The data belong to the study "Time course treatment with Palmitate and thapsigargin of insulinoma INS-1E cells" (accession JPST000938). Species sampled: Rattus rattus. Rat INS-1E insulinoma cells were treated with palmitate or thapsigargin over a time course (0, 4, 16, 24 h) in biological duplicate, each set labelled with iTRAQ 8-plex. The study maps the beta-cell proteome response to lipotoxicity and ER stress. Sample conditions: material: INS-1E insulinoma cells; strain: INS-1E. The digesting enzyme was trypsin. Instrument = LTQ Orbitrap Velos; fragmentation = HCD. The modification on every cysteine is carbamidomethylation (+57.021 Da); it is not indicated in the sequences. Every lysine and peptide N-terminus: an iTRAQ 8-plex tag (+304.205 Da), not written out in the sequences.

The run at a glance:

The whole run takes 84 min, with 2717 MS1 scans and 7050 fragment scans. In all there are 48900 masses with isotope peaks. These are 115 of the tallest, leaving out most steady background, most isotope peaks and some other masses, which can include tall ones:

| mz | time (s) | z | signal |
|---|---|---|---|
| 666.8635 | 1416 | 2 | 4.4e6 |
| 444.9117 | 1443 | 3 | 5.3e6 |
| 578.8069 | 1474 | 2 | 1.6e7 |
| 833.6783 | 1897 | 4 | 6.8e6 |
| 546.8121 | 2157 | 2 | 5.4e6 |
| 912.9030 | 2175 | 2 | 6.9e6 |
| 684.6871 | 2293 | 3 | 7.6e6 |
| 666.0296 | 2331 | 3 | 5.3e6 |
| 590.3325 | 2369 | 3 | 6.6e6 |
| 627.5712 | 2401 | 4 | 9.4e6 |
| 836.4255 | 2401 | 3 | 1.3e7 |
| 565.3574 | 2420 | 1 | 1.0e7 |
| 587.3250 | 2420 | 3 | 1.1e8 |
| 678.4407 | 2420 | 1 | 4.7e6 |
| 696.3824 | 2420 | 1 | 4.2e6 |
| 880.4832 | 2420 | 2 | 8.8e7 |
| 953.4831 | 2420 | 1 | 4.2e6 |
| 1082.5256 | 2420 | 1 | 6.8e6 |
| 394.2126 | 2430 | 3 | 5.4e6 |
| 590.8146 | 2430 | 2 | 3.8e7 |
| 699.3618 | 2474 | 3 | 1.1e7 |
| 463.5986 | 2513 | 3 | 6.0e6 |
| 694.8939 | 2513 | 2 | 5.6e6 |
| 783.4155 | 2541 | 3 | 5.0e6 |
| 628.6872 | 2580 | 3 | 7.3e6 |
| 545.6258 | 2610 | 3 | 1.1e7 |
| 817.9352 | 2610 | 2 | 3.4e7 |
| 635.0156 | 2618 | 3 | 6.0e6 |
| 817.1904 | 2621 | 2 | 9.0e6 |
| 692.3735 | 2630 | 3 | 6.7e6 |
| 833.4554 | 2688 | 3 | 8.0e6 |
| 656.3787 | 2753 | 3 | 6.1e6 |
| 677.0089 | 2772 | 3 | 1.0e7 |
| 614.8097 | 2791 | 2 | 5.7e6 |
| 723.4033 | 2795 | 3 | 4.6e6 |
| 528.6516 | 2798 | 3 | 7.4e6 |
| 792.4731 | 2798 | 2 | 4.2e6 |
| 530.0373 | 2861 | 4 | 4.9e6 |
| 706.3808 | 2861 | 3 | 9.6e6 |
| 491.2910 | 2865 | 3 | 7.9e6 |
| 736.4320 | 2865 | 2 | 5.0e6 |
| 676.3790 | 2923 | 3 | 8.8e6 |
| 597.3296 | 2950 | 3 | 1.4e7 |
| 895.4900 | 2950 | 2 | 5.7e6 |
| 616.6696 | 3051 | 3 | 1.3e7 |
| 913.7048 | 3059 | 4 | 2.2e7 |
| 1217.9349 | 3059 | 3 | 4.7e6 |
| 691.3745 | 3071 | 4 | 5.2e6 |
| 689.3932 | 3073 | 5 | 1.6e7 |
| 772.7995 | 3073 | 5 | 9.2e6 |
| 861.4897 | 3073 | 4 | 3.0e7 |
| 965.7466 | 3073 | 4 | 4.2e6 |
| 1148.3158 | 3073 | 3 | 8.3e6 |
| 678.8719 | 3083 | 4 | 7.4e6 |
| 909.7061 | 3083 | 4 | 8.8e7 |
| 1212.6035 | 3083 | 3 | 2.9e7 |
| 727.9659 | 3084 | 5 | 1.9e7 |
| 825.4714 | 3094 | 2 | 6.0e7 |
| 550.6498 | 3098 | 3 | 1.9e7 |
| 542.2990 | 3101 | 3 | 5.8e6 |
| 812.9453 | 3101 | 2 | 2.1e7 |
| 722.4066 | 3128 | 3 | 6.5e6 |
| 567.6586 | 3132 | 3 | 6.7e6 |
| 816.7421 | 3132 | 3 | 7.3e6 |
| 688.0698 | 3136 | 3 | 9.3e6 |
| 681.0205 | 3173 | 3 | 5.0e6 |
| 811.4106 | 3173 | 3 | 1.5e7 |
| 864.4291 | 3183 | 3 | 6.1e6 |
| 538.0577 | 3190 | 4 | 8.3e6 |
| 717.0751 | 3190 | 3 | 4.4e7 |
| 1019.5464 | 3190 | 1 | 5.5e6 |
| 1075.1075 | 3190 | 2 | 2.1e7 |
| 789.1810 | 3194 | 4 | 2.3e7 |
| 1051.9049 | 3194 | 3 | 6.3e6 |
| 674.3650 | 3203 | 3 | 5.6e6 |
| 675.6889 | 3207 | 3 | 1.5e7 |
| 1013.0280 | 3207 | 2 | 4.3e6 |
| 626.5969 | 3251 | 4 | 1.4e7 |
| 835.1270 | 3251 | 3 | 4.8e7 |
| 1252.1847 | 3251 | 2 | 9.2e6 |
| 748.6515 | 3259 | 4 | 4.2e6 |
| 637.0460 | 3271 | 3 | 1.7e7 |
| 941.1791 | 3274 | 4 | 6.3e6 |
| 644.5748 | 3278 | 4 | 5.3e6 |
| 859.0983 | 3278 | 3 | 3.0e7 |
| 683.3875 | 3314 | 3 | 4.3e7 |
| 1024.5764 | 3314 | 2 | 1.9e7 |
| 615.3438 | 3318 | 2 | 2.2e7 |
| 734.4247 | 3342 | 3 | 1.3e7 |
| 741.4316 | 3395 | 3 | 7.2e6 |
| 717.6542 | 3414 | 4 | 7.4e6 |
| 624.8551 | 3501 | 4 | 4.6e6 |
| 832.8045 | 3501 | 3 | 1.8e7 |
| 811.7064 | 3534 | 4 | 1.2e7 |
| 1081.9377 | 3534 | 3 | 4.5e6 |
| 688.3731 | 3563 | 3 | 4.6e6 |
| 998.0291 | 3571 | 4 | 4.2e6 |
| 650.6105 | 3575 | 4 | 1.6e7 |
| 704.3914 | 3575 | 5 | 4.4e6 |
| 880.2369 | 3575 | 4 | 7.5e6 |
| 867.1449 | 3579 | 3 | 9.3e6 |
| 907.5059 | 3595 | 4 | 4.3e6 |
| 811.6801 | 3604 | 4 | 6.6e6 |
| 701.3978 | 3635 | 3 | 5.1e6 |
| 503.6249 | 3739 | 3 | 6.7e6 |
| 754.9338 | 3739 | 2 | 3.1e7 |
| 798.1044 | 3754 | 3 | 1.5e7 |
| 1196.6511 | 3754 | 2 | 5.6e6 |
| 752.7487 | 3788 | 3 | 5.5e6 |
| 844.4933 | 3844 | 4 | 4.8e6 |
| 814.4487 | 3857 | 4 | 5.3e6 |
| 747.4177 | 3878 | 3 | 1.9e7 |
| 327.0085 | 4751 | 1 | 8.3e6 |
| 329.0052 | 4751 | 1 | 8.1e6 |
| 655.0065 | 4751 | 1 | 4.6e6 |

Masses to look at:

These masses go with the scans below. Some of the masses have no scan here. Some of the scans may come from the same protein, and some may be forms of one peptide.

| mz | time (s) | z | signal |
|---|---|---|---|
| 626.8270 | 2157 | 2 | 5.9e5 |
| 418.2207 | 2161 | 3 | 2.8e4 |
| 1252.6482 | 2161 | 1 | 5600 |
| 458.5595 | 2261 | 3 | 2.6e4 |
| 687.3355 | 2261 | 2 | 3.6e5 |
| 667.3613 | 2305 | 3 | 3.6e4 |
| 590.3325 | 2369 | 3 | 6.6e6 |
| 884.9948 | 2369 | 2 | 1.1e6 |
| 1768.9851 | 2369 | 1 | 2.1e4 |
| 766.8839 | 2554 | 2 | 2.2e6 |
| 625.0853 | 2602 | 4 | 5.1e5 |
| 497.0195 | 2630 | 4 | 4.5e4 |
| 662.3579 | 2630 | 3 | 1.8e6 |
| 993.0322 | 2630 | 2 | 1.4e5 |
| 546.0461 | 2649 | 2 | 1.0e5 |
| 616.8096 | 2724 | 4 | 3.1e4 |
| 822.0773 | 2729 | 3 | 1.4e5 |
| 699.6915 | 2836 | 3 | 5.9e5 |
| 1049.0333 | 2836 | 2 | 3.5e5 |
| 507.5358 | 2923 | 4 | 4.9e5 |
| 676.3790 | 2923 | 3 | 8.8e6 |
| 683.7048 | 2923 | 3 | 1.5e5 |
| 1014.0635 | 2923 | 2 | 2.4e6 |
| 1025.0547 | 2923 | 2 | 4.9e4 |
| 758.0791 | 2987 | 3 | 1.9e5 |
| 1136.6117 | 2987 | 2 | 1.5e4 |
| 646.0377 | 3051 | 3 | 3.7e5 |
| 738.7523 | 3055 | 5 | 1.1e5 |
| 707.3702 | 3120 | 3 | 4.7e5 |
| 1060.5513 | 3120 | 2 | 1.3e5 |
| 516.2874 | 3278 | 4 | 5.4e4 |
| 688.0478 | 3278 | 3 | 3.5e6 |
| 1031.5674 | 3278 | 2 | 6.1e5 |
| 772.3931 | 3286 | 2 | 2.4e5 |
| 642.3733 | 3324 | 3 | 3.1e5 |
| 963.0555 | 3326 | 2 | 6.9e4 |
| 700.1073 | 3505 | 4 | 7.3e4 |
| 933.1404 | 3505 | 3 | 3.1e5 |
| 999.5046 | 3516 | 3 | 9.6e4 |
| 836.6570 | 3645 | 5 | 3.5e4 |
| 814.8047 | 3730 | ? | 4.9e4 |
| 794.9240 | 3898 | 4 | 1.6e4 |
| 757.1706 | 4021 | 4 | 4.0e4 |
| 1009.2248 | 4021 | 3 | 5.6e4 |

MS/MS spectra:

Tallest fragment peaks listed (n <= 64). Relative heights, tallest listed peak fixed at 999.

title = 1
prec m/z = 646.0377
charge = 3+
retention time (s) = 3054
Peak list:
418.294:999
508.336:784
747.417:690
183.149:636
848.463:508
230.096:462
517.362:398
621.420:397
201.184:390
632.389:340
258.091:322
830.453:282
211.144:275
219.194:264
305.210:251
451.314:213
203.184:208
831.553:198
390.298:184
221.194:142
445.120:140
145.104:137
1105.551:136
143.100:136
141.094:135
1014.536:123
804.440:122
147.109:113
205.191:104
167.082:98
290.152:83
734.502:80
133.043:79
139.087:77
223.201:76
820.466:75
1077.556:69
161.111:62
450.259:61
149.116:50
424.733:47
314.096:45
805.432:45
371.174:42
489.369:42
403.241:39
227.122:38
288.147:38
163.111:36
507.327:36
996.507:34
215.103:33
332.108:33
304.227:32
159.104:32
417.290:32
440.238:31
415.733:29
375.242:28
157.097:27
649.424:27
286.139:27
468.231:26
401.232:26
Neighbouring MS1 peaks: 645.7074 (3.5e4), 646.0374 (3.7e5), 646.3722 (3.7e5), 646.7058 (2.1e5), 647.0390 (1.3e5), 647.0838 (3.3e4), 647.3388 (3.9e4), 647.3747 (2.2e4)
Ions assigned: C(cam) immonium = 133.04; PL-CO internal = 183.15; PL internal = 211.14; VD internal = 215.10; PC-CO internal = 230.10; PC internal = 258.09; tag ion = 305.21; DDT-H2O internal = 314.10; DDT internal = 332.11; CPL internal = 371.17; a1 = 390.30; b1 = 418.29; y1 = 451.31; PCPL internal = 468.23; a2 = 489.37; y2 = 508.34; b2 = 517.36; y3 = 621.42; b3 = 632.39; y4 = 734.50; b4 = 747.42; a5 = 820.47; b5-H2O = 830.45; y5 = 831.55; b5 = 848.46; a7 = 1077.56; b7 = 1105.55
Peptide: IVDDTPCPLLGK [confident]
From: Choline transporter-like protein 2 (Slc44a2, B4F795, Rattus norvegicus)

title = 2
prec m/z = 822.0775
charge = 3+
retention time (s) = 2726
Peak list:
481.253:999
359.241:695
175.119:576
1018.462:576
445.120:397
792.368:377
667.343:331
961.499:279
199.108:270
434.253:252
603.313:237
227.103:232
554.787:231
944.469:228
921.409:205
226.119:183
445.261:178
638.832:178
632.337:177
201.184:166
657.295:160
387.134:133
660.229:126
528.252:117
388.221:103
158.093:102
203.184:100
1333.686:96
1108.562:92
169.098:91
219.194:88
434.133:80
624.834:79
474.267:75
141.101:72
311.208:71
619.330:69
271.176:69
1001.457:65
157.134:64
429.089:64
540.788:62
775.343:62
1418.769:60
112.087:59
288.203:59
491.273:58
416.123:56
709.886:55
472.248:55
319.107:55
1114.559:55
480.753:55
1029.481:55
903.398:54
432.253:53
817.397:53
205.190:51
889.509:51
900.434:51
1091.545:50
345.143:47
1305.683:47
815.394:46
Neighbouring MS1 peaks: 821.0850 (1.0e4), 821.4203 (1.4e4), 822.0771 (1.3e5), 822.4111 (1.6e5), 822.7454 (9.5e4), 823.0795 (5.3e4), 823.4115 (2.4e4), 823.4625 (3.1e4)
Ions assigned: R-NH3 immonium = 112.09; PA-CO internal = 141.10; y1-NH3 = 158.09; PA internal = 169.10; y1 = 175.12; PE-CO internal = 199.11; PAG internal = 226.12; PE internal = 227.10; y2-NH3 = 271.18; y2 = 288.20; CGT internal = 319.11; GTDA internal = 345.14; y3 = 359.24; PEC internal = 387.13; b4++ = 388.22; CGTD internal = 434.13; b1 = 434.25; b6-H2O++ = 472.25; y4 = 474.27; b6++ = 481.25; b2 = 491.27; b7++ = 554.79; b8++ = 603.31; b3 = 619.33; y6 = 632.34; b9++ = 638.83; PECGTD internal = 660.23; b10++ = 667.34; y7-NH3 = 775.34; y7 = 792.37; y8-H2O = 903.40; y8 = 921.41; b6-NH3 = 944.47; b6 = 961.50; y9 = 1018.46; b7-NH3 = 1091.55; b7 = 1108.56; a10 = 1305.68; b10 = 1333.69
Peptide: EGQRADFPAGIPECGTDALR [confident]
From: Valine--tRNA ligase (Vars1, A0ABK0LQZ9, Rattus norvegicus)

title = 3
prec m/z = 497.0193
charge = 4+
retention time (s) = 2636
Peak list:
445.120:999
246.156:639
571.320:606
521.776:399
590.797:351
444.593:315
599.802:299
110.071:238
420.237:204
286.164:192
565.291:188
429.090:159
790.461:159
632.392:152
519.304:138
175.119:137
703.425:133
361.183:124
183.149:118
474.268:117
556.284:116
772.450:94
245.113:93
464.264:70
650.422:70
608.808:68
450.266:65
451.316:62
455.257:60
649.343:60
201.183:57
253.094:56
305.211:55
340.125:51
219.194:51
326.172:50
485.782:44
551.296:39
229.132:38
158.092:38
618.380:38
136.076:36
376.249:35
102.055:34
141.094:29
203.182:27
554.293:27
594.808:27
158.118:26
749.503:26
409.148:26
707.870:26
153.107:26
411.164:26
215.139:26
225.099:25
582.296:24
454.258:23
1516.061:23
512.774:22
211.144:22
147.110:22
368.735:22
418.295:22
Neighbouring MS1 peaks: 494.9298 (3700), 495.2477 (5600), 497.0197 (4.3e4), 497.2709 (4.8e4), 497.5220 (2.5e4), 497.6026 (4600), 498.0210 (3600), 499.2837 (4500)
Ions assigned: H immonium = 110.07; y1-NH3 = 158.09; y1 = 175.12; PL-CO internal = 183.15; PL internal = 211.14; SH internal = 225.10; y2-NH3 = 229.13; y2 = 246.16; HD internal = 253.09; y5++ = 286.16; tag ion = 305.21; PLD internal = 326.17; SHD internal = 340.13; y3 = 361.18; ASHD internal = 411.16; b1 = 420.24; b6-H2O++ = 455.26; b6++ = 464.26; y4 = 474.27; b7-H2O++ = 512.77; b2 = 519.30; b7++ = 521.78; y5-NH3 = 554.29; b8-H2O++ = 556.28; b8++ = 565.29; y5 = 571.32; b9-H2O++ = 599.80; b9++ = 608.81; b3 = 632.39; b10-H2O++ = 649.34; b4 = 703.43; b11++ = 707.87; b5-H2O = 772.45; b5 = 790.46
Peptide: DVLASHDSSVVPLDAR [confident]
From: Conserved oligomeric Golgi complex subunit 6 (Cog6, Q68FP9, Rattus norvegicus)

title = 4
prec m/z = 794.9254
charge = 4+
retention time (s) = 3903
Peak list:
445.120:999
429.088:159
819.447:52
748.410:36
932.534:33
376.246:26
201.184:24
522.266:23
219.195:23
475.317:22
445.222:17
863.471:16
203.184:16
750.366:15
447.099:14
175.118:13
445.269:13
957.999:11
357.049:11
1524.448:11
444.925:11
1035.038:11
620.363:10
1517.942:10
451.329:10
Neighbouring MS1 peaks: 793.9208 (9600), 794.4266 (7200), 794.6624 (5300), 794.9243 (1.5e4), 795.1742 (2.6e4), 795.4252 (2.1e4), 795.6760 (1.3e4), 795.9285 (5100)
Ions assigned: y1 = 175.12; b1 = 376.25; b2 = 475.32; y4 = 522.27; b5 = 748.41; y6 = 750.37; b6 = 819.45; y7 = 863.47; b7 = 932.53
Peptide: AVSGEALLM(ox)ADECTKLIIDEAFR [fairly confident]
From: Kelch-like protein 25 (Klhl25, Q4KLM4, Rattus norvegicus)

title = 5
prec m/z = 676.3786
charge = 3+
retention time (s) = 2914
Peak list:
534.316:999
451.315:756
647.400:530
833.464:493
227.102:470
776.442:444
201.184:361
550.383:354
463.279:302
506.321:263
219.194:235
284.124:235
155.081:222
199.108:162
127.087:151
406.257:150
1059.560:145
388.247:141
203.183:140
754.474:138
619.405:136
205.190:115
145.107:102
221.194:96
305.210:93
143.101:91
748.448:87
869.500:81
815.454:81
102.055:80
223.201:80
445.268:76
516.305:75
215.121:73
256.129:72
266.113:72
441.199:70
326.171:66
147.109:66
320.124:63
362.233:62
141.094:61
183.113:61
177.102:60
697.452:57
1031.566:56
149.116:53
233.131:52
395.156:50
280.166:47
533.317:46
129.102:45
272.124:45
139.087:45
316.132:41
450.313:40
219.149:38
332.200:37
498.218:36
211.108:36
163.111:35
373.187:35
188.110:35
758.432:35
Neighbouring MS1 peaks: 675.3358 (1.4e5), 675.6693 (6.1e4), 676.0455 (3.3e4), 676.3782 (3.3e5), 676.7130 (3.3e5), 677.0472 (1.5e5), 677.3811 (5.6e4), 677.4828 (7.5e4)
Ions assigned: E immonium = 102.06; GP-CO internal = 127.09; GP internal = 155.08; PE-CO internal = 199.11; PE internal = 227.10; EGP-H2O internal = 266.11; VDG internal = 272.12; EGP internal = 284.12; tag ion = 305.21; DGF internal = 320.12; PEV internal = 326.17; b1 = 406.26; PEVD internal = 441.20; b2-H2O = 445.27; y1 = 451.32; b2 = 463.28; PEVDG internal = 498.22; a3 = 506.32; b3-H2O = 516.31; b3 = 534.32; y2 = 550.38; a4 = 619.41; b4 = 647.40; y3 = 697.45; a5 = 748.45; y4 = 754.47; b5-H2O = 758.43; b5 = 776.44; b6-H2O = 815.45; b6 = 833.46; y5 = 869.50; a8 = 1031.57; b8 = 1059.56
Peptide: TGALEGPEVDGFVK [confident]
From: Secretagogin (Scgn, Q6R556, Rattus norvegicus)

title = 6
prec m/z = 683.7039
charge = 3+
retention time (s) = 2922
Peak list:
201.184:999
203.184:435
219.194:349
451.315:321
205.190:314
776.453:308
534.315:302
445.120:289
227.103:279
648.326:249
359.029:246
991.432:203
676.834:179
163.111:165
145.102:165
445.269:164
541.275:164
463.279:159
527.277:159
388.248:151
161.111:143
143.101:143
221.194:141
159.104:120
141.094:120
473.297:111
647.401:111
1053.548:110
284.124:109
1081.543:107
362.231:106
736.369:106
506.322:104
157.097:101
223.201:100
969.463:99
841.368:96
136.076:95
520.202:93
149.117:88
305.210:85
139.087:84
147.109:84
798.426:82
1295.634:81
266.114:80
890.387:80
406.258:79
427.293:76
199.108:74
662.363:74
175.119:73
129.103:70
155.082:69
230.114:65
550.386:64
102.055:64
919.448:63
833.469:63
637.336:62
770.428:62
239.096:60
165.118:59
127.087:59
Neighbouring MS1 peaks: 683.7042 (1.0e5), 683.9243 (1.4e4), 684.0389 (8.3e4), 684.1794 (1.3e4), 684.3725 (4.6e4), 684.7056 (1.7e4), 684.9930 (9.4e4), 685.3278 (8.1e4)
Relative to scan 5, this peptide measures about 21.98 Da heavier. Recurring here: scan 5's b1, b2, b3, b4, b5, b6, y1 and y2. Shifted by that mass: that scan's b8 to 1081.54.
Ions assigned: E immonium = 102.06; EGP-H2O internal = 266.11; EGP internal = 284.12; tag ion = 305.21; b1 = 406.26; b2-H2O = 445.27; y1 = 451.32; b2 = 463.28; a3 = 506.32; PE(na)VDG internal = 520.20; b3 = 534.32; y2 = 550.39; y9++ = 637.34; b4 = 647.40; b5 = 776.45; b6 = 833.47; a8 = 1053.55; b8 = 1081.54; b10 = 1295.63
Peptide: TGALEGPEVDGFVK plus a sodium ion in place of a proton (+21.982 Da), site not determined [fairly confident]
From: Secretagogin (Scgn, Q6R556, Rattus norvegicus)

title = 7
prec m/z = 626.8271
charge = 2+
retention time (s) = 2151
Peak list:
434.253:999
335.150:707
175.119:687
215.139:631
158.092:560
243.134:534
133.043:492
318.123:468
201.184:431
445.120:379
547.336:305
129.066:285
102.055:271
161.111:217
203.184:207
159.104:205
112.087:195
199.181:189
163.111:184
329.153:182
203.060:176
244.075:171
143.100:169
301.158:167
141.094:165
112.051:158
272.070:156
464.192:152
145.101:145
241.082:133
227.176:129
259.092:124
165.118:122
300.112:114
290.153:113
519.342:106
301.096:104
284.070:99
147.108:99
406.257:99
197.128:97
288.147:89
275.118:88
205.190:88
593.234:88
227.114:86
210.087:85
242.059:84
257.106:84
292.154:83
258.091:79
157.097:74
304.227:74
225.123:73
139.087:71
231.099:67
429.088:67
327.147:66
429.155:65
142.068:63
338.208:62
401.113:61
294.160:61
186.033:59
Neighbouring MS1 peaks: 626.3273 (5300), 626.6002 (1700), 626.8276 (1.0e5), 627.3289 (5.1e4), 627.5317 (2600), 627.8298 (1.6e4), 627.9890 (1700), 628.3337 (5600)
Ions assigned: E immonium = 102.06; R-NH3 immonium = 112.09; C(cam) immonium = 133.04; y1-NH3 = 158.09; y1 = 175.12; y2-NH3 = 318.12; y2 = 335.15; a1 = 406.26; b1 = 434.25; y3 = 464.19; a2 = 519.34; b2 = 547.34; y4 = 593.23
Peptide: ELLEECR [confident]
From: Nocturnin (Noct, Q9ET55, Rattus norvegicus)

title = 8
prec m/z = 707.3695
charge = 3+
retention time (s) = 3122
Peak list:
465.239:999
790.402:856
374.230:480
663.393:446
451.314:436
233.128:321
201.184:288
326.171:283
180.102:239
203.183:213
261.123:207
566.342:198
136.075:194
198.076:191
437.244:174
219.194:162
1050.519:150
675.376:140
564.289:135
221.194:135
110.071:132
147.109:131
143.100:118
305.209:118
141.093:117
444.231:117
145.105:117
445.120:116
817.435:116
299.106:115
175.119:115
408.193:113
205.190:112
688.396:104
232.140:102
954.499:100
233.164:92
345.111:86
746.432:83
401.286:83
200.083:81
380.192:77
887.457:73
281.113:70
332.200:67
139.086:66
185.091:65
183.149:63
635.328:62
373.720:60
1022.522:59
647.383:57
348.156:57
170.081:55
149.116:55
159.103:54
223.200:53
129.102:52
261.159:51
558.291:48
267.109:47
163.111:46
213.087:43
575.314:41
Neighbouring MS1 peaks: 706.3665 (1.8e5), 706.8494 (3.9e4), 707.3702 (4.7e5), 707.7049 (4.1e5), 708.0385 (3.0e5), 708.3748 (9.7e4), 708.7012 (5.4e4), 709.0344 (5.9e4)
Ions assigned: Y immonium = 136.08; tag ion = 305.21; PLD internal = 326.17; y3++ = 332.20; PYF internal = 408.19; a1 = 437.24; y1 = 451.31; b1 = 465.24; y2 = 566.34; a3 = 647.38; y3 = 663.39; b3 = 675.38; y4-CH4SO = 746.43; b4 = 790.40; b5 = 887.46; a6 = 1022.52; b6 = 1050.52
Peptide: CPLDPYFIM(ox)PDK [confident]
From: DNA replication licensing factor MCM5 (Mcm5, A0ABK0M285, Rattus norvegicus)

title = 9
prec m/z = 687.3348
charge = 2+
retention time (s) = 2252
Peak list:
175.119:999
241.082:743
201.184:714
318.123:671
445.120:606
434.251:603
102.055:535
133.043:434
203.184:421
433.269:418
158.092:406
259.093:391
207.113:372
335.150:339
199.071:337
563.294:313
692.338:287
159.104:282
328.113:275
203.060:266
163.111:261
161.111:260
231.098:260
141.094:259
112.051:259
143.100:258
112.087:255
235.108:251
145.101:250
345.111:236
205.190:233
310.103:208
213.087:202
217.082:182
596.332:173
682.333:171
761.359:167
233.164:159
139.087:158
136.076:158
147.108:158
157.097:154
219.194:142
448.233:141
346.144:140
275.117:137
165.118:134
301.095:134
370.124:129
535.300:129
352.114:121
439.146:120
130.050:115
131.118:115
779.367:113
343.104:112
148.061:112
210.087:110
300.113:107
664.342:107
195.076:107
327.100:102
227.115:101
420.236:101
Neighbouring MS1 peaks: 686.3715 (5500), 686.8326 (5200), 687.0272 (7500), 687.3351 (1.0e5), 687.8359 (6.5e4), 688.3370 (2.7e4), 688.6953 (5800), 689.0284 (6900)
Ions assigned: E immonium = 102.06; R-NH3 immonium = 112.09; C(cam) immonium = 133.04; y1-NH3 = 158.09; y1 = 175.12; y2-NH3 = 318.12; y2 = 335.15; b1 = 434.25; y3 = 448.23; a2 = 535.30; b2 = 563.29; a3 = 664.34; y5 = 682.33; b3 = 692.34; b4-H2O = 761.36; b4 = 779.37
Peptide: EEESFICR [confident]
From: Cytosolic endo-beta-N-acetylglucosaminidase (Engase, A6HL61, Rattus norvegicus)

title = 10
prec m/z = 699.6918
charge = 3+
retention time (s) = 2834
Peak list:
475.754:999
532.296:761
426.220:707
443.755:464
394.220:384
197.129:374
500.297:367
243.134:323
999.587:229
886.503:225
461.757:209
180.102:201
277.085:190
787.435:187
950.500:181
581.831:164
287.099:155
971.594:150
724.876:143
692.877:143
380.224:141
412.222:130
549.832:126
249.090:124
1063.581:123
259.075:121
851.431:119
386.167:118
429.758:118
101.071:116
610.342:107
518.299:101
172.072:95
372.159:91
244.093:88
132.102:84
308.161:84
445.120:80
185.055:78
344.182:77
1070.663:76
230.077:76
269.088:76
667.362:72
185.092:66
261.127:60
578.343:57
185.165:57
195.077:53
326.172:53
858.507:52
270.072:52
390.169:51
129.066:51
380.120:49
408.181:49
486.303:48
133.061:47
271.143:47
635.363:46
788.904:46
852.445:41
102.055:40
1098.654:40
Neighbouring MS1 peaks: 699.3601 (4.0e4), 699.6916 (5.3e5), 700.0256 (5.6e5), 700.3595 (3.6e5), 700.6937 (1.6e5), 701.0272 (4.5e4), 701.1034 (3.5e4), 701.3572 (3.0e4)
Ions assigned: Q immonium = 101.07; E immonium = 102.06; y1 = 132.10; y2-H2O = 243.13; VGN internal = 271.14; GND internal = 287.10; y3-CH4SO = 344.18; VGND internal = 386.17; y3-H2O = 390.17; y3 = 408.18; b4++ = 426.22; b5++ = 475.75; b6++ = 532.30; b7++ = 581.83; b8++ = 610.34; b9++ = 667.36; b10++ = 724.88; b4-CH4SO = 787.44; b11++ = 788.90; b4 = 851.43; b4 isotope = 852.45; b5-CH4SO = 886.50; b5 = 950.50; b6-CH4SO = 999.59; b6 = 1063.58; b7-CH4SO = 1098.65
Peptide: RM(ox)NEVIVGNDQLM(ox)EI [confident]
From: Translation initiation factor eIF2B subunit gamma (Eif2b3, P70541, Rattus norvegicus)

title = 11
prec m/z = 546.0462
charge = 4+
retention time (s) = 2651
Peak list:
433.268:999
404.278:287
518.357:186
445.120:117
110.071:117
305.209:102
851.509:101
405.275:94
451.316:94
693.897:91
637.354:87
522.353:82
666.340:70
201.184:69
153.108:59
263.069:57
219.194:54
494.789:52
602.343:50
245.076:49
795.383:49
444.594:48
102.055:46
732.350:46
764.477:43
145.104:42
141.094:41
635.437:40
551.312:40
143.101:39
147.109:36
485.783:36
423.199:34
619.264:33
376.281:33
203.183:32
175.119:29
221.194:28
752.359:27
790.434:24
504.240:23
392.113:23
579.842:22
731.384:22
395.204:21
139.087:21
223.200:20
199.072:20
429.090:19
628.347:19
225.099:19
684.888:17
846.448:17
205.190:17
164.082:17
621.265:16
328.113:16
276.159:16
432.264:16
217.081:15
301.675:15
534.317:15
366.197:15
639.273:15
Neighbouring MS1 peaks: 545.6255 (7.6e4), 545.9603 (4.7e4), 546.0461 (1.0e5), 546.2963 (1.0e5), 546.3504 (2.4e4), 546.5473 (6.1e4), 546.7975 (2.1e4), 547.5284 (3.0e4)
Ions assigned: nothing assigned
Peptide: unidentified

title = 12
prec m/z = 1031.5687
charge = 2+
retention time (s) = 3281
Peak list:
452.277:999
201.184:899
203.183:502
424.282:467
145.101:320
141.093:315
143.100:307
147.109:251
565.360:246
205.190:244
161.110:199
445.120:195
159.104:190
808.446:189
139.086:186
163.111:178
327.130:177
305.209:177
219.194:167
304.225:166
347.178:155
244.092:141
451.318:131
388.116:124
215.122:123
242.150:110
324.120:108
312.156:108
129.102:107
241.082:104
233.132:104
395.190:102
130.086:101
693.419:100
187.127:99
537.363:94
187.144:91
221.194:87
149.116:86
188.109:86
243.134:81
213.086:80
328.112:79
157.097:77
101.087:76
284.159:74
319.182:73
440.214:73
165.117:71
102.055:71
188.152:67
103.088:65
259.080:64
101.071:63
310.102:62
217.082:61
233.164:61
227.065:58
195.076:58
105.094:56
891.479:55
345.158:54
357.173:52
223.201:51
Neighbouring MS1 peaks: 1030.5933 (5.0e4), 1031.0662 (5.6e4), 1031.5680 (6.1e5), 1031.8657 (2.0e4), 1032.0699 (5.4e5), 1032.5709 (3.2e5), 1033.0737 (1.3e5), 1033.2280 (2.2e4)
Ions assigned: Q immonium = 101.07; E immonium = 102.06; tag ion = 305.21; LQD internal = 357.17; a1 = 424.28; y1 = 451.32; b1 = 452.28; a2 = 537.36; b2 = 565.36; b3 = 693.42; b4 = 808.45; b5-H2O = 891.48
Peptide: FLQDTIEEM(ox)ALK [fairly confident]
From: Mitochondrial proton/calcium exchanger protein (Letm1, Q5XIN6, Rattus norvegicus)

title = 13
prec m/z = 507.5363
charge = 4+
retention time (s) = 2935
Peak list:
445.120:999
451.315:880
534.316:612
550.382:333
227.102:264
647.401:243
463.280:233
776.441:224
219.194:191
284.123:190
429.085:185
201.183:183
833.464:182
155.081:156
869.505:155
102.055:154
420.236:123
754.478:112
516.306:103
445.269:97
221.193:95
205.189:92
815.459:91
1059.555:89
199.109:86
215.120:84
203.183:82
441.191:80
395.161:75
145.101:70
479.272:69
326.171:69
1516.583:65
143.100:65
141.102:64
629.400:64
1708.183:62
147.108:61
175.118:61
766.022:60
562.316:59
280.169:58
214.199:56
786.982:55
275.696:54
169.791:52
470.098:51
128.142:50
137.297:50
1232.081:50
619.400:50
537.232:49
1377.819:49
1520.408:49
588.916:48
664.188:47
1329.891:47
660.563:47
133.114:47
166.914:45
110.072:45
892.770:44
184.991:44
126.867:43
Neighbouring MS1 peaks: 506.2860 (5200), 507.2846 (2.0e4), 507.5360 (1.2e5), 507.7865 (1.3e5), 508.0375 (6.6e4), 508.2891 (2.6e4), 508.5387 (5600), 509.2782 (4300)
Same neutral mass as scan 5, at another charge and at about the same time. The peaks in common include scan 5's b4, b5, b6, b8, y1, y2, y4 and y5.
Ions assigned: E immonium = 102.06; GP internal = 155.08; PE-CO internal = 199.11; PE internal = 227.10; y2++ = 275.70; EGP internal = 284.12; PEV internal = 326.17; PEVD internal = 441.19; b2-H2O = 445.27; y1 = 451.32; b2 = 463.28; b3-H2O = 516.31; b3 = 534.32; y2 = 550.38; a4 = 619.40; b4 = 647.40; y4 = 754.48; b5 = 776.44; b6-H2O = 815.46; b6 = 833.46; y5 = 869.51; b8 = 1059.56
Peptide: TGALEGPEVDGFVK [confident]
From: Secretagogin (Scgn, Q6R556, Rattus norvegicus)

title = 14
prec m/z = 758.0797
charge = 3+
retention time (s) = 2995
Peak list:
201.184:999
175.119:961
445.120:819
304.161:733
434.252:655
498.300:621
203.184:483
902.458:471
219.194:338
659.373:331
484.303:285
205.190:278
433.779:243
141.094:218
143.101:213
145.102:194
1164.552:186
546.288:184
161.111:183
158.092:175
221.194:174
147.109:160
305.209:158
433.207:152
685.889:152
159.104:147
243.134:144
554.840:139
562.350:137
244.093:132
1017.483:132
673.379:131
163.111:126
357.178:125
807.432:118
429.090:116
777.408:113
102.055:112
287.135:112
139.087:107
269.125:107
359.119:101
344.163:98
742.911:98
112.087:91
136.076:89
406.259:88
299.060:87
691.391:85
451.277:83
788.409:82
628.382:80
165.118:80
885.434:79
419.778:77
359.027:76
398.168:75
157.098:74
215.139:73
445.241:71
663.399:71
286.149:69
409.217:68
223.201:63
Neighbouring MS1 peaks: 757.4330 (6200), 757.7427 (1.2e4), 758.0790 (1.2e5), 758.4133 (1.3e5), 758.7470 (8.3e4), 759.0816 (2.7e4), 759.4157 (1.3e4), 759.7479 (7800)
Ions assigned: E immonium = 102.06; R-NH3 immonium = 112.09; y1-NH3 = 158.09; y1 = 175.12; EI-CO internal = 215.14; EI internal = 243.13; NE internal = 244.09; y2-H2O = 286.15; y2-NH3 = 287.14; y2 = 304.16; tag ion = 305.21; NEL internal = 357.18; DNE internal = 359.12; a1 = 406.26; y3 = 433.21; b2++ = 433.78; b1 = 434.25; b3++ = 498.30; y4 = 546.29; b4++ = 554.84; KE internal = 562.35; b5++ = 628.38; y5 = 659.37; b6++ = 685.89; b7++ = 742.91; y6 = 788.41; b8++ = 807.43; y7-NH3 = 885.43; y7 = 902.46; y8 = 1017.48; y9 = 1164.55
Peptide: EKEIFDNELLEER [confident]
From: PWWP domain-containing DNA repair factor 3A (Pwwp3a, B1H224, Rattus norvegicus)

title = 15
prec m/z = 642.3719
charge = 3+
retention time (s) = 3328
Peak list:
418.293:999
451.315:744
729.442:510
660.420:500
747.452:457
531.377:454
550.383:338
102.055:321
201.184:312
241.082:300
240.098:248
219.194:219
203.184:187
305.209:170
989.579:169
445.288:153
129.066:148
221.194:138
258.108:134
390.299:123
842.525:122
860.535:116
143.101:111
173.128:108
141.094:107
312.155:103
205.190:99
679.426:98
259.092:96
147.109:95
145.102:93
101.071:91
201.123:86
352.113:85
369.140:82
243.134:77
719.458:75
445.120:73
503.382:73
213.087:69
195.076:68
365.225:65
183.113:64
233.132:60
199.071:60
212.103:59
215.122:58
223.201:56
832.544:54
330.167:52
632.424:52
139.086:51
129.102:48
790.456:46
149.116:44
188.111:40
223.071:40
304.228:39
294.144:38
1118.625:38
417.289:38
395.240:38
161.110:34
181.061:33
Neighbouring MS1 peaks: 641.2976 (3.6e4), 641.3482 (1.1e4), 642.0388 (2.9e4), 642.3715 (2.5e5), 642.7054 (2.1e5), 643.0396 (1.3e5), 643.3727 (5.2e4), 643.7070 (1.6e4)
Ions assigned: Q immonium = 101.07; E immonium = 102.06; SL-CO internal = 173.13; SL-H2O internal = 183.11; SL internal = 201.12; EQ-H2O internal = 240.10; EE-H2O internal = 241.08; LE internal = 243.13; EQ internal = 258.11; EE internal = 259.09; tag ion = 305.21; LES-H2O internal = 312.16; LES internal = 330.17; a1 = 390.30; y4-H2O++ = 395.24; b1 = 418.29; y1 = 451.32; a2 = 503.38; b2 = 531.38; y2 = 550.38; a3 = 632.42; b3 = 660.42; y3 = 679.43; a4 = 719.46; b4-H2O = 729.44; b4 = 747.45; y4-NH3 = 790.46; a5 = 832.54; b5-H2O = 842.53; b5 = 860.54; b6 = 989.58; b7 = 1118.63
Peptide: LLESLEEQEVK [confident]
From: Ankyrin repeat domain-containing protein 46 (Ankrd46, Q76K24, Rattus norvegicus)

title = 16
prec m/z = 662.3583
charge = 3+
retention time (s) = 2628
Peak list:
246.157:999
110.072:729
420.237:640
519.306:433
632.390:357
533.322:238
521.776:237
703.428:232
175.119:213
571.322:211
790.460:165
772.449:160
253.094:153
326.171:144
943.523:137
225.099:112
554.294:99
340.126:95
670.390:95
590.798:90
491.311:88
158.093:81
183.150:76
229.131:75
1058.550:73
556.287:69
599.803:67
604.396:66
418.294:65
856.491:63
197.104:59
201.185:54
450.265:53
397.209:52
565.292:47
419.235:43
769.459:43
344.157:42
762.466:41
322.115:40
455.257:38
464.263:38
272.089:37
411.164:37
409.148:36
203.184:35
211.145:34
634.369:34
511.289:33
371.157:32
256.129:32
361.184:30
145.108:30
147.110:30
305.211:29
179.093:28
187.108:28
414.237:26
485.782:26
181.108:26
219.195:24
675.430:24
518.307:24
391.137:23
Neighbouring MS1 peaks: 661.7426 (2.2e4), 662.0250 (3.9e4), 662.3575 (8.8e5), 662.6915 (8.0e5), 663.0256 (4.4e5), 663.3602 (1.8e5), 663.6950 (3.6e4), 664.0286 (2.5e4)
The same neutral mass as scan 3, at another charge and at about the same time. Shared peaks include scan 3's b5, b6++, b7++, b8++, y1, y2, y3 and y5.
Ions assigned: H immonium = 110.07; y1-NH3 = 158.09; y1 = 175.12; PL-CO internal = 183.15; SV internal = 187.11; SH-CO internal = 197.10; PL internal = 211.15; SH internal = 225.10; y2-NH3 = 229.13; y2 = 246.16; HD internal = 253.09; tag ion = 305.21; SHD-H2O internal = 322.12; PLD internal = 326.17; SHD internal = 340.13; y3-NH3 = 344.16; y3 = 361.18; PLDA internal = 397.21; ASHD internal = 411.16; b1 = 420.24; b6-H2O++ = 455.26; b6++ = 464.26; a2 = 491.31; b2 = 519.31; b7++ = 521.78; y5-NH3 = 554.29; b8-H2O++ = 556.29; b8++ = 565.29; y5 = 571.32; b9-H2O++ = 599.80; a3 = 604.40; b3 = 632.39; y6 = 670.39; a4 = 675.43; b4 = 703.43; a5 = 762.47; y7 = 769.46; b5-H2O = 772.45; b5 = 790.46; y8 = 856.49; y9 = 943.52; y10 = 1058.55
Peptide: DVLASHDSSVVPLDAR [confident]
From: Conserved oligomeric Golgi complex subunit 6 (Cog6, Q68FP9, Rattus norvegicus)

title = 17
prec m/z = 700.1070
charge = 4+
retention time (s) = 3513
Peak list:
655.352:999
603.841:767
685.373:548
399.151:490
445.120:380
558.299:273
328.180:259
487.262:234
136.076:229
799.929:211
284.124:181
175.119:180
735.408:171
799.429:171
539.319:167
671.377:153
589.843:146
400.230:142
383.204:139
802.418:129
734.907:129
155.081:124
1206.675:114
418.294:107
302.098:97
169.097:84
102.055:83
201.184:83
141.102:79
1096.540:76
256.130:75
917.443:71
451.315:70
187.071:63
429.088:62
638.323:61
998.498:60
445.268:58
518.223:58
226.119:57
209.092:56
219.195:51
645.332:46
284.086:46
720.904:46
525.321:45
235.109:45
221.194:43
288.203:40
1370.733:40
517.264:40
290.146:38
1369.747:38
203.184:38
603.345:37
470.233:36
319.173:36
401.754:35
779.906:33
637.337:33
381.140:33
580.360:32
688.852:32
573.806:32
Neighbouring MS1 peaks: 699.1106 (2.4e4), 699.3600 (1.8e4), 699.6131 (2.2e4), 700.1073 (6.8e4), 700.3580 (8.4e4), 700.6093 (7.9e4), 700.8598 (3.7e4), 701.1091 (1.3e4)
Ions assigned: E immonium = 102.06; Y immonium = 136.08; PA-CO internal = 141.10; PG internal = 155.08; PA internal = 169.10; y1 = 175.12; GE internal = 187.07; PQ internal = 226.12; PAS internal = 256.13; GED-H2O internal = 284.09; EPG internal = 284.12; GED internal = 302.10; y6-H2O++ = 319.17; y6++ = 328.18; y3-NH3 = 383.20; PGED internal = 399.15; y3 = 400.23; b4++ = 401.75; b1 = 418.29; y4-NH3 = 470.23; y4 = 487.26; b6++ = 539.32; y5 = 558.30; b7++ = 603.84; y6-H2O = 637.34; y6-NH3 = 638.32; y6 = 655.35; b8++ = 685.37; b9++ = 734.91; b9++ isotope = 735.41; b10++ = 799.43; b10++ isotope = 799.93; y7 = 802.42; y8 = 917.44; b14++ = 998.50; b7 = 1206.68; b8 = 1369.75; b8 isotope = 1370.73
Peptide: LIRDFQEYVEPGEDFPASPQR [confident]
From: Cytoplasmic dynein 1 light intermediate chain 1 (Dync1li1, Q9QXU8, Rattus norvegicus)

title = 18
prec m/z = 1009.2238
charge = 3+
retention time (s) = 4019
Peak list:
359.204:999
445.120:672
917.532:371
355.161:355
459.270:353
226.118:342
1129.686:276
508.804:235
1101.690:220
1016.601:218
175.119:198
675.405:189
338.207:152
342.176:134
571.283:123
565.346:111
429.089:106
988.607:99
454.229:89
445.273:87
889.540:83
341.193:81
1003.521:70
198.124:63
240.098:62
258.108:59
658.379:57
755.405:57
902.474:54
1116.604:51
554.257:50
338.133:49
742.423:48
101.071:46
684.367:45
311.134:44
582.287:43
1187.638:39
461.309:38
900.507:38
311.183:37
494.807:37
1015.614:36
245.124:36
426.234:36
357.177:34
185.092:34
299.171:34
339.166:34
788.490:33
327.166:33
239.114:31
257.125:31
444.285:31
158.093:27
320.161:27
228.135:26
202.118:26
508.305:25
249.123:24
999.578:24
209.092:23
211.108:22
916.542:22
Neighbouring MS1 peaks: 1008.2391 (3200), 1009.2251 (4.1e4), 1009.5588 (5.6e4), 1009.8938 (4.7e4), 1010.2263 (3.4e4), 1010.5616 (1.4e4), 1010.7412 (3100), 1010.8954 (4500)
Ions assigned: Q immonium = 101.07; y1-NH3 = 158.09; y1 = 175.12; PS internal = 185.09; PQ-CO internal = 198.12; PQ internal = 226.12; VQ internal = 228.14; QE-H2O internal = 240.10; y2-NH3 = 245.12; TF internal = 249.12; QQ internal = 257.13; QE internal = 258.11; TFA internal = 320.16; b3++ = 338.21; QEV-H2O internal = 339.17; y3-H2O = 341.19; y3-NH3 = 342.18; PQE internal = 355.16; QEV internal = 357.18; y3 = 359.20; PQEV internal = 454.23; b5++ = 459.27; b1 = 461.31; b6++ = 508.80; y5-NH3 = 554.26; b7++ = 565.35; y5 = 571.28; PQEVQ internal = 582.29; b3 = 675.41; y6 = 684.37; b10++ = 742.42; y7 = 755.41; b4 = 788.49; a5 = 889.54; b5-NH3 = 900.51; y8 = 902.47; b5 = 917.53; a6 = 988.61; b6-NH3 = 999.58; y9 = 1003.52; b6 = 1016.60; a7 = 1101.69; y10 = 1116.60; b7 = 1129.69; y11 = 1187.64
Peptide: RVDIEVLPQEVQQALTFALPDPSR [confident]
From: MAP kinase-activating death domain protein (Madd, O08873, Rattus norvegicus)

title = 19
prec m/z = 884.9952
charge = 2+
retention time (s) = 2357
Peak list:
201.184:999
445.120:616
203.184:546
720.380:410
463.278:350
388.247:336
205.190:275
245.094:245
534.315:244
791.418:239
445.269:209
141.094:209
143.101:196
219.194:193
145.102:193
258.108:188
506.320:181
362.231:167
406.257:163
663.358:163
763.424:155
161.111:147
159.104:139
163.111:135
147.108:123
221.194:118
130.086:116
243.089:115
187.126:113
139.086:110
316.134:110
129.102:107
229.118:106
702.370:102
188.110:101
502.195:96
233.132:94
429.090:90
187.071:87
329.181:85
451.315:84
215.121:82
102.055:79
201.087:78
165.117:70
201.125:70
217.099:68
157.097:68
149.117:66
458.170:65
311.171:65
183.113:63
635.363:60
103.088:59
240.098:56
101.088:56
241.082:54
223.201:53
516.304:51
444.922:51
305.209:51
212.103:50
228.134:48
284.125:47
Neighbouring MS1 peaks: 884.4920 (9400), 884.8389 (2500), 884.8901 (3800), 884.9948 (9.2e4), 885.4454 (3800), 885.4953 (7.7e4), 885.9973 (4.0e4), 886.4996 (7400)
Ions assigned: E immonium = 102.06; GAV internal = 228.13; GAE-H2O internal = 240.10; GAE internal = 258.11; tag ion = 305.21; b1 = 406.26; b2-H2O = 445.27; y1 = 451.32; b2 = 463.28; a3 = 506.32; b3-H2O = 516.30; b3 = 534.32; a4 = 635.36; b4 = 663.36; b5-H2O = 702.37; b5 = 720.38; a6 = 763.42; b6 = 791.42
Peptide: TGAEGAVLDEAK [confident]
From: Kinesin heavy chain isoform 5C (Kif5c, P56536, Rattus norvegicus) (or a close relative)

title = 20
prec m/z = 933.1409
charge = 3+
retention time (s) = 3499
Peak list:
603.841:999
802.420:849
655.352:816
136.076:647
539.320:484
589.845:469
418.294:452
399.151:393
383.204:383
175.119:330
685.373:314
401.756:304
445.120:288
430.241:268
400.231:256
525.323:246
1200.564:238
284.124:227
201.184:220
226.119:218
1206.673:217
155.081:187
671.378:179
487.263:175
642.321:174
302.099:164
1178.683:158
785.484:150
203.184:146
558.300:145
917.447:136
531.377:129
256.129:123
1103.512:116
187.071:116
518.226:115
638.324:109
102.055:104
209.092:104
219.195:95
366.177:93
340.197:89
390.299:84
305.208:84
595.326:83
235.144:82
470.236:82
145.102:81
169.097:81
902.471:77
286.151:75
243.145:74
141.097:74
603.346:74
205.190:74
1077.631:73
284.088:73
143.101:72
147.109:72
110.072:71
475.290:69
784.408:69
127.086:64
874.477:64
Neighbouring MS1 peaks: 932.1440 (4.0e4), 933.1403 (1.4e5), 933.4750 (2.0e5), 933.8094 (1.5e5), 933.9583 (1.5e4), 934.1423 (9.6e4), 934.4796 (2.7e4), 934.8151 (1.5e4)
Same neutral mass as scan 17, in a different charge state and at about the same time. Recurring here: that scan's b8++, y1, y3, y4, y5, y6, y7 and y8.
Ions assigned: E immonium = 102.06; PG-CO internal = 127.09; Y immonium = 136.08; PG internal = 155.08; PA internal = 169.10; y1 = 175.12; GE internal = 187.07; PQ internal = 226.12; PAS internal = 256.13; GED-H2O internal = 284.09; EPG internal = 284.12; y2-NH3 = 286.15; GED internal = 302.10; tag ion = 305.21; y3-NH3 = 383.20; a1 = 390.30; PGED internal = 399.15; y3 = 400.23; b4++ = 401.76; b1 = 418.29; y4-NH3 = 470.24; b5++ = 475.29; y4 = 487.26; b2 = 531.38; b6++ = 539.32; y5 = 558.30; b7-NH3++ = 595.33; b7++ = 603.84; y6-NH3 = 638.32; y6 = 655.35; b8++ = 685.37; y7-H2O = 784.41; b4-NH3 = 785.48; y7 = 802.42; y8 = 917.45; b6 = 1077.63; y10 = 1103.51; a7 = 1178.68; y11 = 1200.56; b7 = 1206.67
Peptide: LIRDFQEYVEPGEDFPASPQR [confident]
From: Cytoplasmic dynein 1 light intermediate chain 1 (Dync1li1, Q9QXU8, Rattus norvegicus)

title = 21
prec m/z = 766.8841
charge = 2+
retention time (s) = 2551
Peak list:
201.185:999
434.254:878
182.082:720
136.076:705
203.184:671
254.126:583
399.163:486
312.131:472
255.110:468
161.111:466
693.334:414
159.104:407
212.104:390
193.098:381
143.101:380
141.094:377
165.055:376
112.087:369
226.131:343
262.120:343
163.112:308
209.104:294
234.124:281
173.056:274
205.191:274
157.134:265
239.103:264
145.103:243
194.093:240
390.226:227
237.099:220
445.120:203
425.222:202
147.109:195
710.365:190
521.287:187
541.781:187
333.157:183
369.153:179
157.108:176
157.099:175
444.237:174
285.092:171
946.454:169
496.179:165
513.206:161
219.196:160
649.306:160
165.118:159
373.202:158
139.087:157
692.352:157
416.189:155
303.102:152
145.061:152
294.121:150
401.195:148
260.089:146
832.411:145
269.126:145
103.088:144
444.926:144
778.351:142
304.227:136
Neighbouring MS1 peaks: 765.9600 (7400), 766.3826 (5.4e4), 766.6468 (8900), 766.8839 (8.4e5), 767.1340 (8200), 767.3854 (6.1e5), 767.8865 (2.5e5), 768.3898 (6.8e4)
Ions assigned: nothing assigned
Peptide: unassigned

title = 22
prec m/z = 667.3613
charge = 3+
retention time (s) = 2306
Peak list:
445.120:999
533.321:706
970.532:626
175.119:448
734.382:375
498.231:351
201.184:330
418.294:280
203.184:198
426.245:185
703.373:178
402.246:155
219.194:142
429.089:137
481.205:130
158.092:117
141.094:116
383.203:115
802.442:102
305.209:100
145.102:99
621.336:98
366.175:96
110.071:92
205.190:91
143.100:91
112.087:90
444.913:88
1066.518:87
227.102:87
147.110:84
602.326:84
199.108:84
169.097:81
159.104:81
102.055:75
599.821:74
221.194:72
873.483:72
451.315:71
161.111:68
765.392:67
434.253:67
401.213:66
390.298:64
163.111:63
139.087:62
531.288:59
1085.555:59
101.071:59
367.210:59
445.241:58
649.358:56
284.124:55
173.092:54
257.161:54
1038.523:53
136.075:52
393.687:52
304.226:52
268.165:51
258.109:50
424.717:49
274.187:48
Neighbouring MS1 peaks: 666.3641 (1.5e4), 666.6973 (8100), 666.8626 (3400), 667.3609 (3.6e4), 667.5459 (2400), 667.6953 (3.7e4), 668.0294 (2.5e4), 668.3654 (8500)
Ions assigned: Q immonium = 101.07; E immonium = 102.06; R-NH3 immonium = 112.09; y1-NH3 = 158.09; PA internal = 169.10; TA internal = 173.09; y1 = 175.12; PE-CO internal = 199.11; PE internal = 227.10; y2-NH3 = 257.16; EQ internal = 258.11; PAV internal = 268.17; y2 = 274.19; DPA internal = 284.12; tag ion = 305.21; PER internal = 383.20; a1 = 390.30; y3 = 402.25; b1 = 418.29; DPER internal = 498.23; y4 = 531.29; b2 = 533.32; b8++ = 599.82; y5 = 602.33; y11++ = 621.34; b9++ = 649.36; y6 = 703.37; y13++ = 734.38; y7 = 802.44; y8 = 873.48; y9 = 970.53; y10 = 1085.56
Peptide: LDPERDPAVTAEQVR [confident]
From: Mitogen-activated protein kinase kinase kinase 10 (Map3k10, D3ZG83, Rattus norvegicus)

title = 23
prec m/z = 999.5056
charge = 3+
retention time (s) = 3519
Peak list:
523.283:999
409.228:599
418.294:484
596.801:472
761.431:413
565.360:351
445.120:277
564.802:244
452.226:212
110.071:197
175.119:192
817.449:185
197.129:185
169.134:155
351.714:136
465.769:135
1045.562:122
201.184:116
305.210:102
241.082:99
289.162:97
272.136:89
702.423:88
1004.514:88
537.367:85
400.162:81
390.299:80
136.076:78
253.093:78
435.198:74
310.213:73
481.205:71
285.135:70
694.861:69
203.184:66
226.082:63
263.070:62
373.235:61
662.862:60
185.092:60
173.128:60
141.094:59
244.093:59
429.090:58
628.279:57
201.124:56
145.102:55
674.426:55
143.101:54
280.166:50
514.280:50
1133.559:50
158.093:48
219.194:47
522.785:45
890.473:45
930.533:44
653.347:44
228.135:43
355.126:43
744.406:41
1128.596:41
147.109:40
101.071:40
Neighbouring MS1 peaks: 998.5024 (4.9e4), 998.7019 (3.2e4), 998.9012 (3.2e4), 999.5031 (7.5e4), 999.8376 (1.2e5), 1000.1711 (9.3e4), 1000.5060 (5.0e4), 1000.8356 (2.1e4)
Ions assigned: Q immonium = 101.07; H immonium = 110.07; Y immonium = 136.08; y1-NH3 = 158.09; PV-CO internal = 169.13; TV-CO internal = 173.13; y1 = 175.12; PV internal = 197.13; TV internal = 201.12; EN-H2O internal = 226.08; VQ internal = 228.14; EN internal = 244.09; HD internal = 253.09; DM(ox) internal = 263.07; y2-NH3 = 272.14; FH internal = 285.14; y2 = 289.16; tag ion = 305.21; PVI internal = 310.21; b3++ = 351.71; a1 = 390.30; FHD internal = 400.16; b4++ = 409.23; b1 = 418.29; y3-NH3 = 435.20; y3 = 452.23; b5++ = 465.77; HDLD internal = 481.21; b6-H2O++ = 514.28; b6++ = 523.28; a2 = 537.37; b2 = 565.36; b7++ = 596.80; b8++ = 653.35; a3 = 674.43; b9-H2O++ = 694.86; b3 = 702.42; y6-NH3 = 744.41; y6 = 761.43; b4 = 817.45; y7 = 890.47; b5 = 930.53; y8 = 1004.51; b6 = 1045.56; b7-CH4SO = 1128.60; y9 = 1133.56
Peptide: IFHDLDM(ox)LTTVQEENEPVIYNR [confident]
From: Serine beta-lactamase-like protein LACTB, mitochondrial (Lactb, D3ZFJ6, Rattus norvegicus)

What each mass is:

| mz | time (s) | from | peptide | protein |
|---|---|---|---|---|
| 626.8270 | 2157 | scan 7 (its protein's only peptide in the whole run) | ELLEECR | Noct (rests on one peptide) |
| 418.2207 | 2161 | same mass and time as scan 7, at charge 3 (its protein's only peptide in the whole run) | ELLEECR | Noct (rests on one peptide) |
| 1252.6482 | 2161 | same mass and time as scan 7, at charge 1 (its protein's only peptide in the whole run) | ELLEECR | Noct (rests on one peptide) |
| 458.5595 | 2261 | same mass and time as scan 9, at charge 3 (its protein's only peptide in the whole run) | EEESFICR | Engase (rests on one peptide) |
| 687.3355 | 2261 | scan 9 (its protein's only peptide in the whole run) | EEESFICR | Engase (rests on one peptide) |
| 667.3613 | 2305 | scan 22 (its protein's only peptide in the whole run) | LDPERDPAVTAEQVR | Map3k10 (rests on one peptide) |
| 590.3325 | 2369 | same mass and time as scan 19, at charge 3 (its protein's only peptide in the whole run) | TGAEGAVLDEAK | Kif5c (or a close relative) (rests on one peptide) |
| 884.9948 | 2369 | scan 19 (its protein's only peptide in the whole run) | TGAEGAVLDEAK | Kif5c (or a close relative) (rests on one peptide) |
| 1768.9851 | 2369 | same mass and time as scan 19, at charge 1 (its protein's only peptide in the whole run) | TGAEGAVLDEAK | Kif5c (or a close relative) (rests on one peptide) |
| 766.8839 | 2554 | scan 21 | unassigned | - |
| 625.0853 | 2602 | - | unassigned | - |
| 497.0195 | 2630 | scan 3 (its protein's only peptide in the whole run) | DVLASHDSSVVPLDAR | Cog6 (rests on one peptide) |
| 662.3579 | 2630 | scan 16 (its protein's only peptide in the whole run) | DVLASHDSSVVPLDAR | Cog6 (rests on one peptide) |
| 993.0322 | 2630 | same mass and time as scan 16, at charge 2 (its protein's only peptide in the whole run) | DVLASHDSSVVPLDAR | Cog6 (rests on one peptide) |
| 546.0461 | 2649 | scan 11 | unassigned | - |
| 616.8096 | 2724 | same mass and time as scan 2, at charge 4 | EGQRADFPAGIPECGTDALR | Vars1 |
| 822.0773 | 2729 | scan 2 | EGQRADFPAGIPECGTDALR | Vars1 |
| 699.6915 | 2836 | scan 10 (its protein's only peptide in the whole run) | RM(ox)NEVIVGNDQLM(ox)EI | Eif2b3 (rests on one peptide) |
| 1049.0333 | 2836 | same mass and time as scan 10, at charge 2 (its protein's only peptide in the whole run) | RM(ox)NEVIVGNDQLM(ox)EI | Eif2b3 (rests on one peptide) |
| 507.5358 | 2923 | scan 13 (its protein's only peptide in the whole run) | TGALEGPEVDGFVK | Scgn (rests on one peptide) |
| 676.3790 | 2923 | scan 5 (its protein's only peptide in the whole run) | TGALEGPEVDGFVK | Scgn (rests on one peptide) |
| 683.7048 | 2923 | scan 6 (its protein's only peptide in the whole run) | TGALEGPEVDGFVK with a sodium ion in place of a proton (+21.982 Da); the site is not settled | Scgn (rests on one peptide) |
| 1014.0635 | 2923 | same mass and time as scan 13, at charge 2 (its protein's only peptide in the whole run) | TGALEGPEVDGFVK | Scgn (rests on one peptide) |
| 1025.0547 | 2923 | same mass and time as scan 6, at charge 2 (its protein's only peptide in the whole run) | TGALEGPEVDGFVK + a sodium ion in place of a proton (+21.982 Da) (site open) | Scgn (rests on one peptide) |
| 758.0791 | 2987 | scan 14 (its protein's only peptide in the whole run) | EKEIFDNELLEER | Pwwp3a (rests on one peptide) |
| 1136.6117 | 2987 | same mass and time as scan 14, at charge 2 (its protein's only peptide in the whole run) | EKEIFDNELLEER | Pwwp3a (rests on one peptide) |
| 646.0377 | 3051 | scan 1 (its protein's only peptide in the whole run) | IVDDTPCPLLGK | Slc44a2 (rests on one peptide) |
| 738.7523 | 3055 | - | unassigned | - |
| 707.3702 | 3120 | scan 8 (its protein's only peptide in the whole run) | CPLDPYFIM(ox)PDK | Mcm5 (rests on one peptide) |
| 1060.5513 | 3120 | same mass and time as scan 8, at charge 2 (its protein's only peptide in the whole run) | CPLDPYFIM(ox)PDK | Mcm5 (rests on one peptide) |
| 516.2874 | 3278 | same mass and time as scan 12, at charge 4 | FLQDTIEEM(ox)ALK | Letm1 |
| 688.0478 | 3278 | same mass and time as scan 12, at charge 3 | FLQDTIEEM(ox)ALK | Letm1 |
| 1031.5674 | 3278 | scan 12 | FLQDTIEEM(ox)ALK | Letm1 |
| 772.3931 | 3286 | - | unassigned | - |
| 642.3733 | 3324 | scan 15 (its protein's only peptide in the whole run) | LLESLEEQEVK | Ankrd46 (rests on one peptide) |
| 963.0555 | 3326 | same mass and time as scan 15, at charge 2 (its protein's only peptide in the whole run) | LLESLEEQEVK | Ankrd46 (rests on one peptide) |
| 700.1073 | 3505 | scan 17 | LIRDFQEYVEPGEDFPASPQR | Dync1li1 |
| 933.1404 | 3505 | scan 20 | LIRDFQEYVEPGEDFPASPQR | Dync1li1 |
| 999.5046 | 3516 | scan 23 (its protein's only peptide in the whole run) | IFHDLDM(ox)LTTVQEENEPVIYNR | Lactb (rests on one peptide) |
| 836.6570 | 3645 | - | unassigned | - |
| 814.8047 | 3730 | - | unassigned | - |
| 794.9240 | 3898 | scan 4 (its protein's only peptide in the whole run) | AVSGEALLM(ox)ADECTKLIIDEAFR | Klhl25 (rests on one peptide) |
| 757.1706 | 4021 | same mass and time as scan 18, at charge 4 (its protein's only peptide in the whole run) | RVDIEVLPQEVQQALTFALPDPSR | Madd (rests on one peptide) |
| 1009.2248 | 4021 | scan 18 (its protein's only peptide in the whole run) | RVDIEVLPQEVQQALTFALPDPSR | Madd (rests on one peptide) |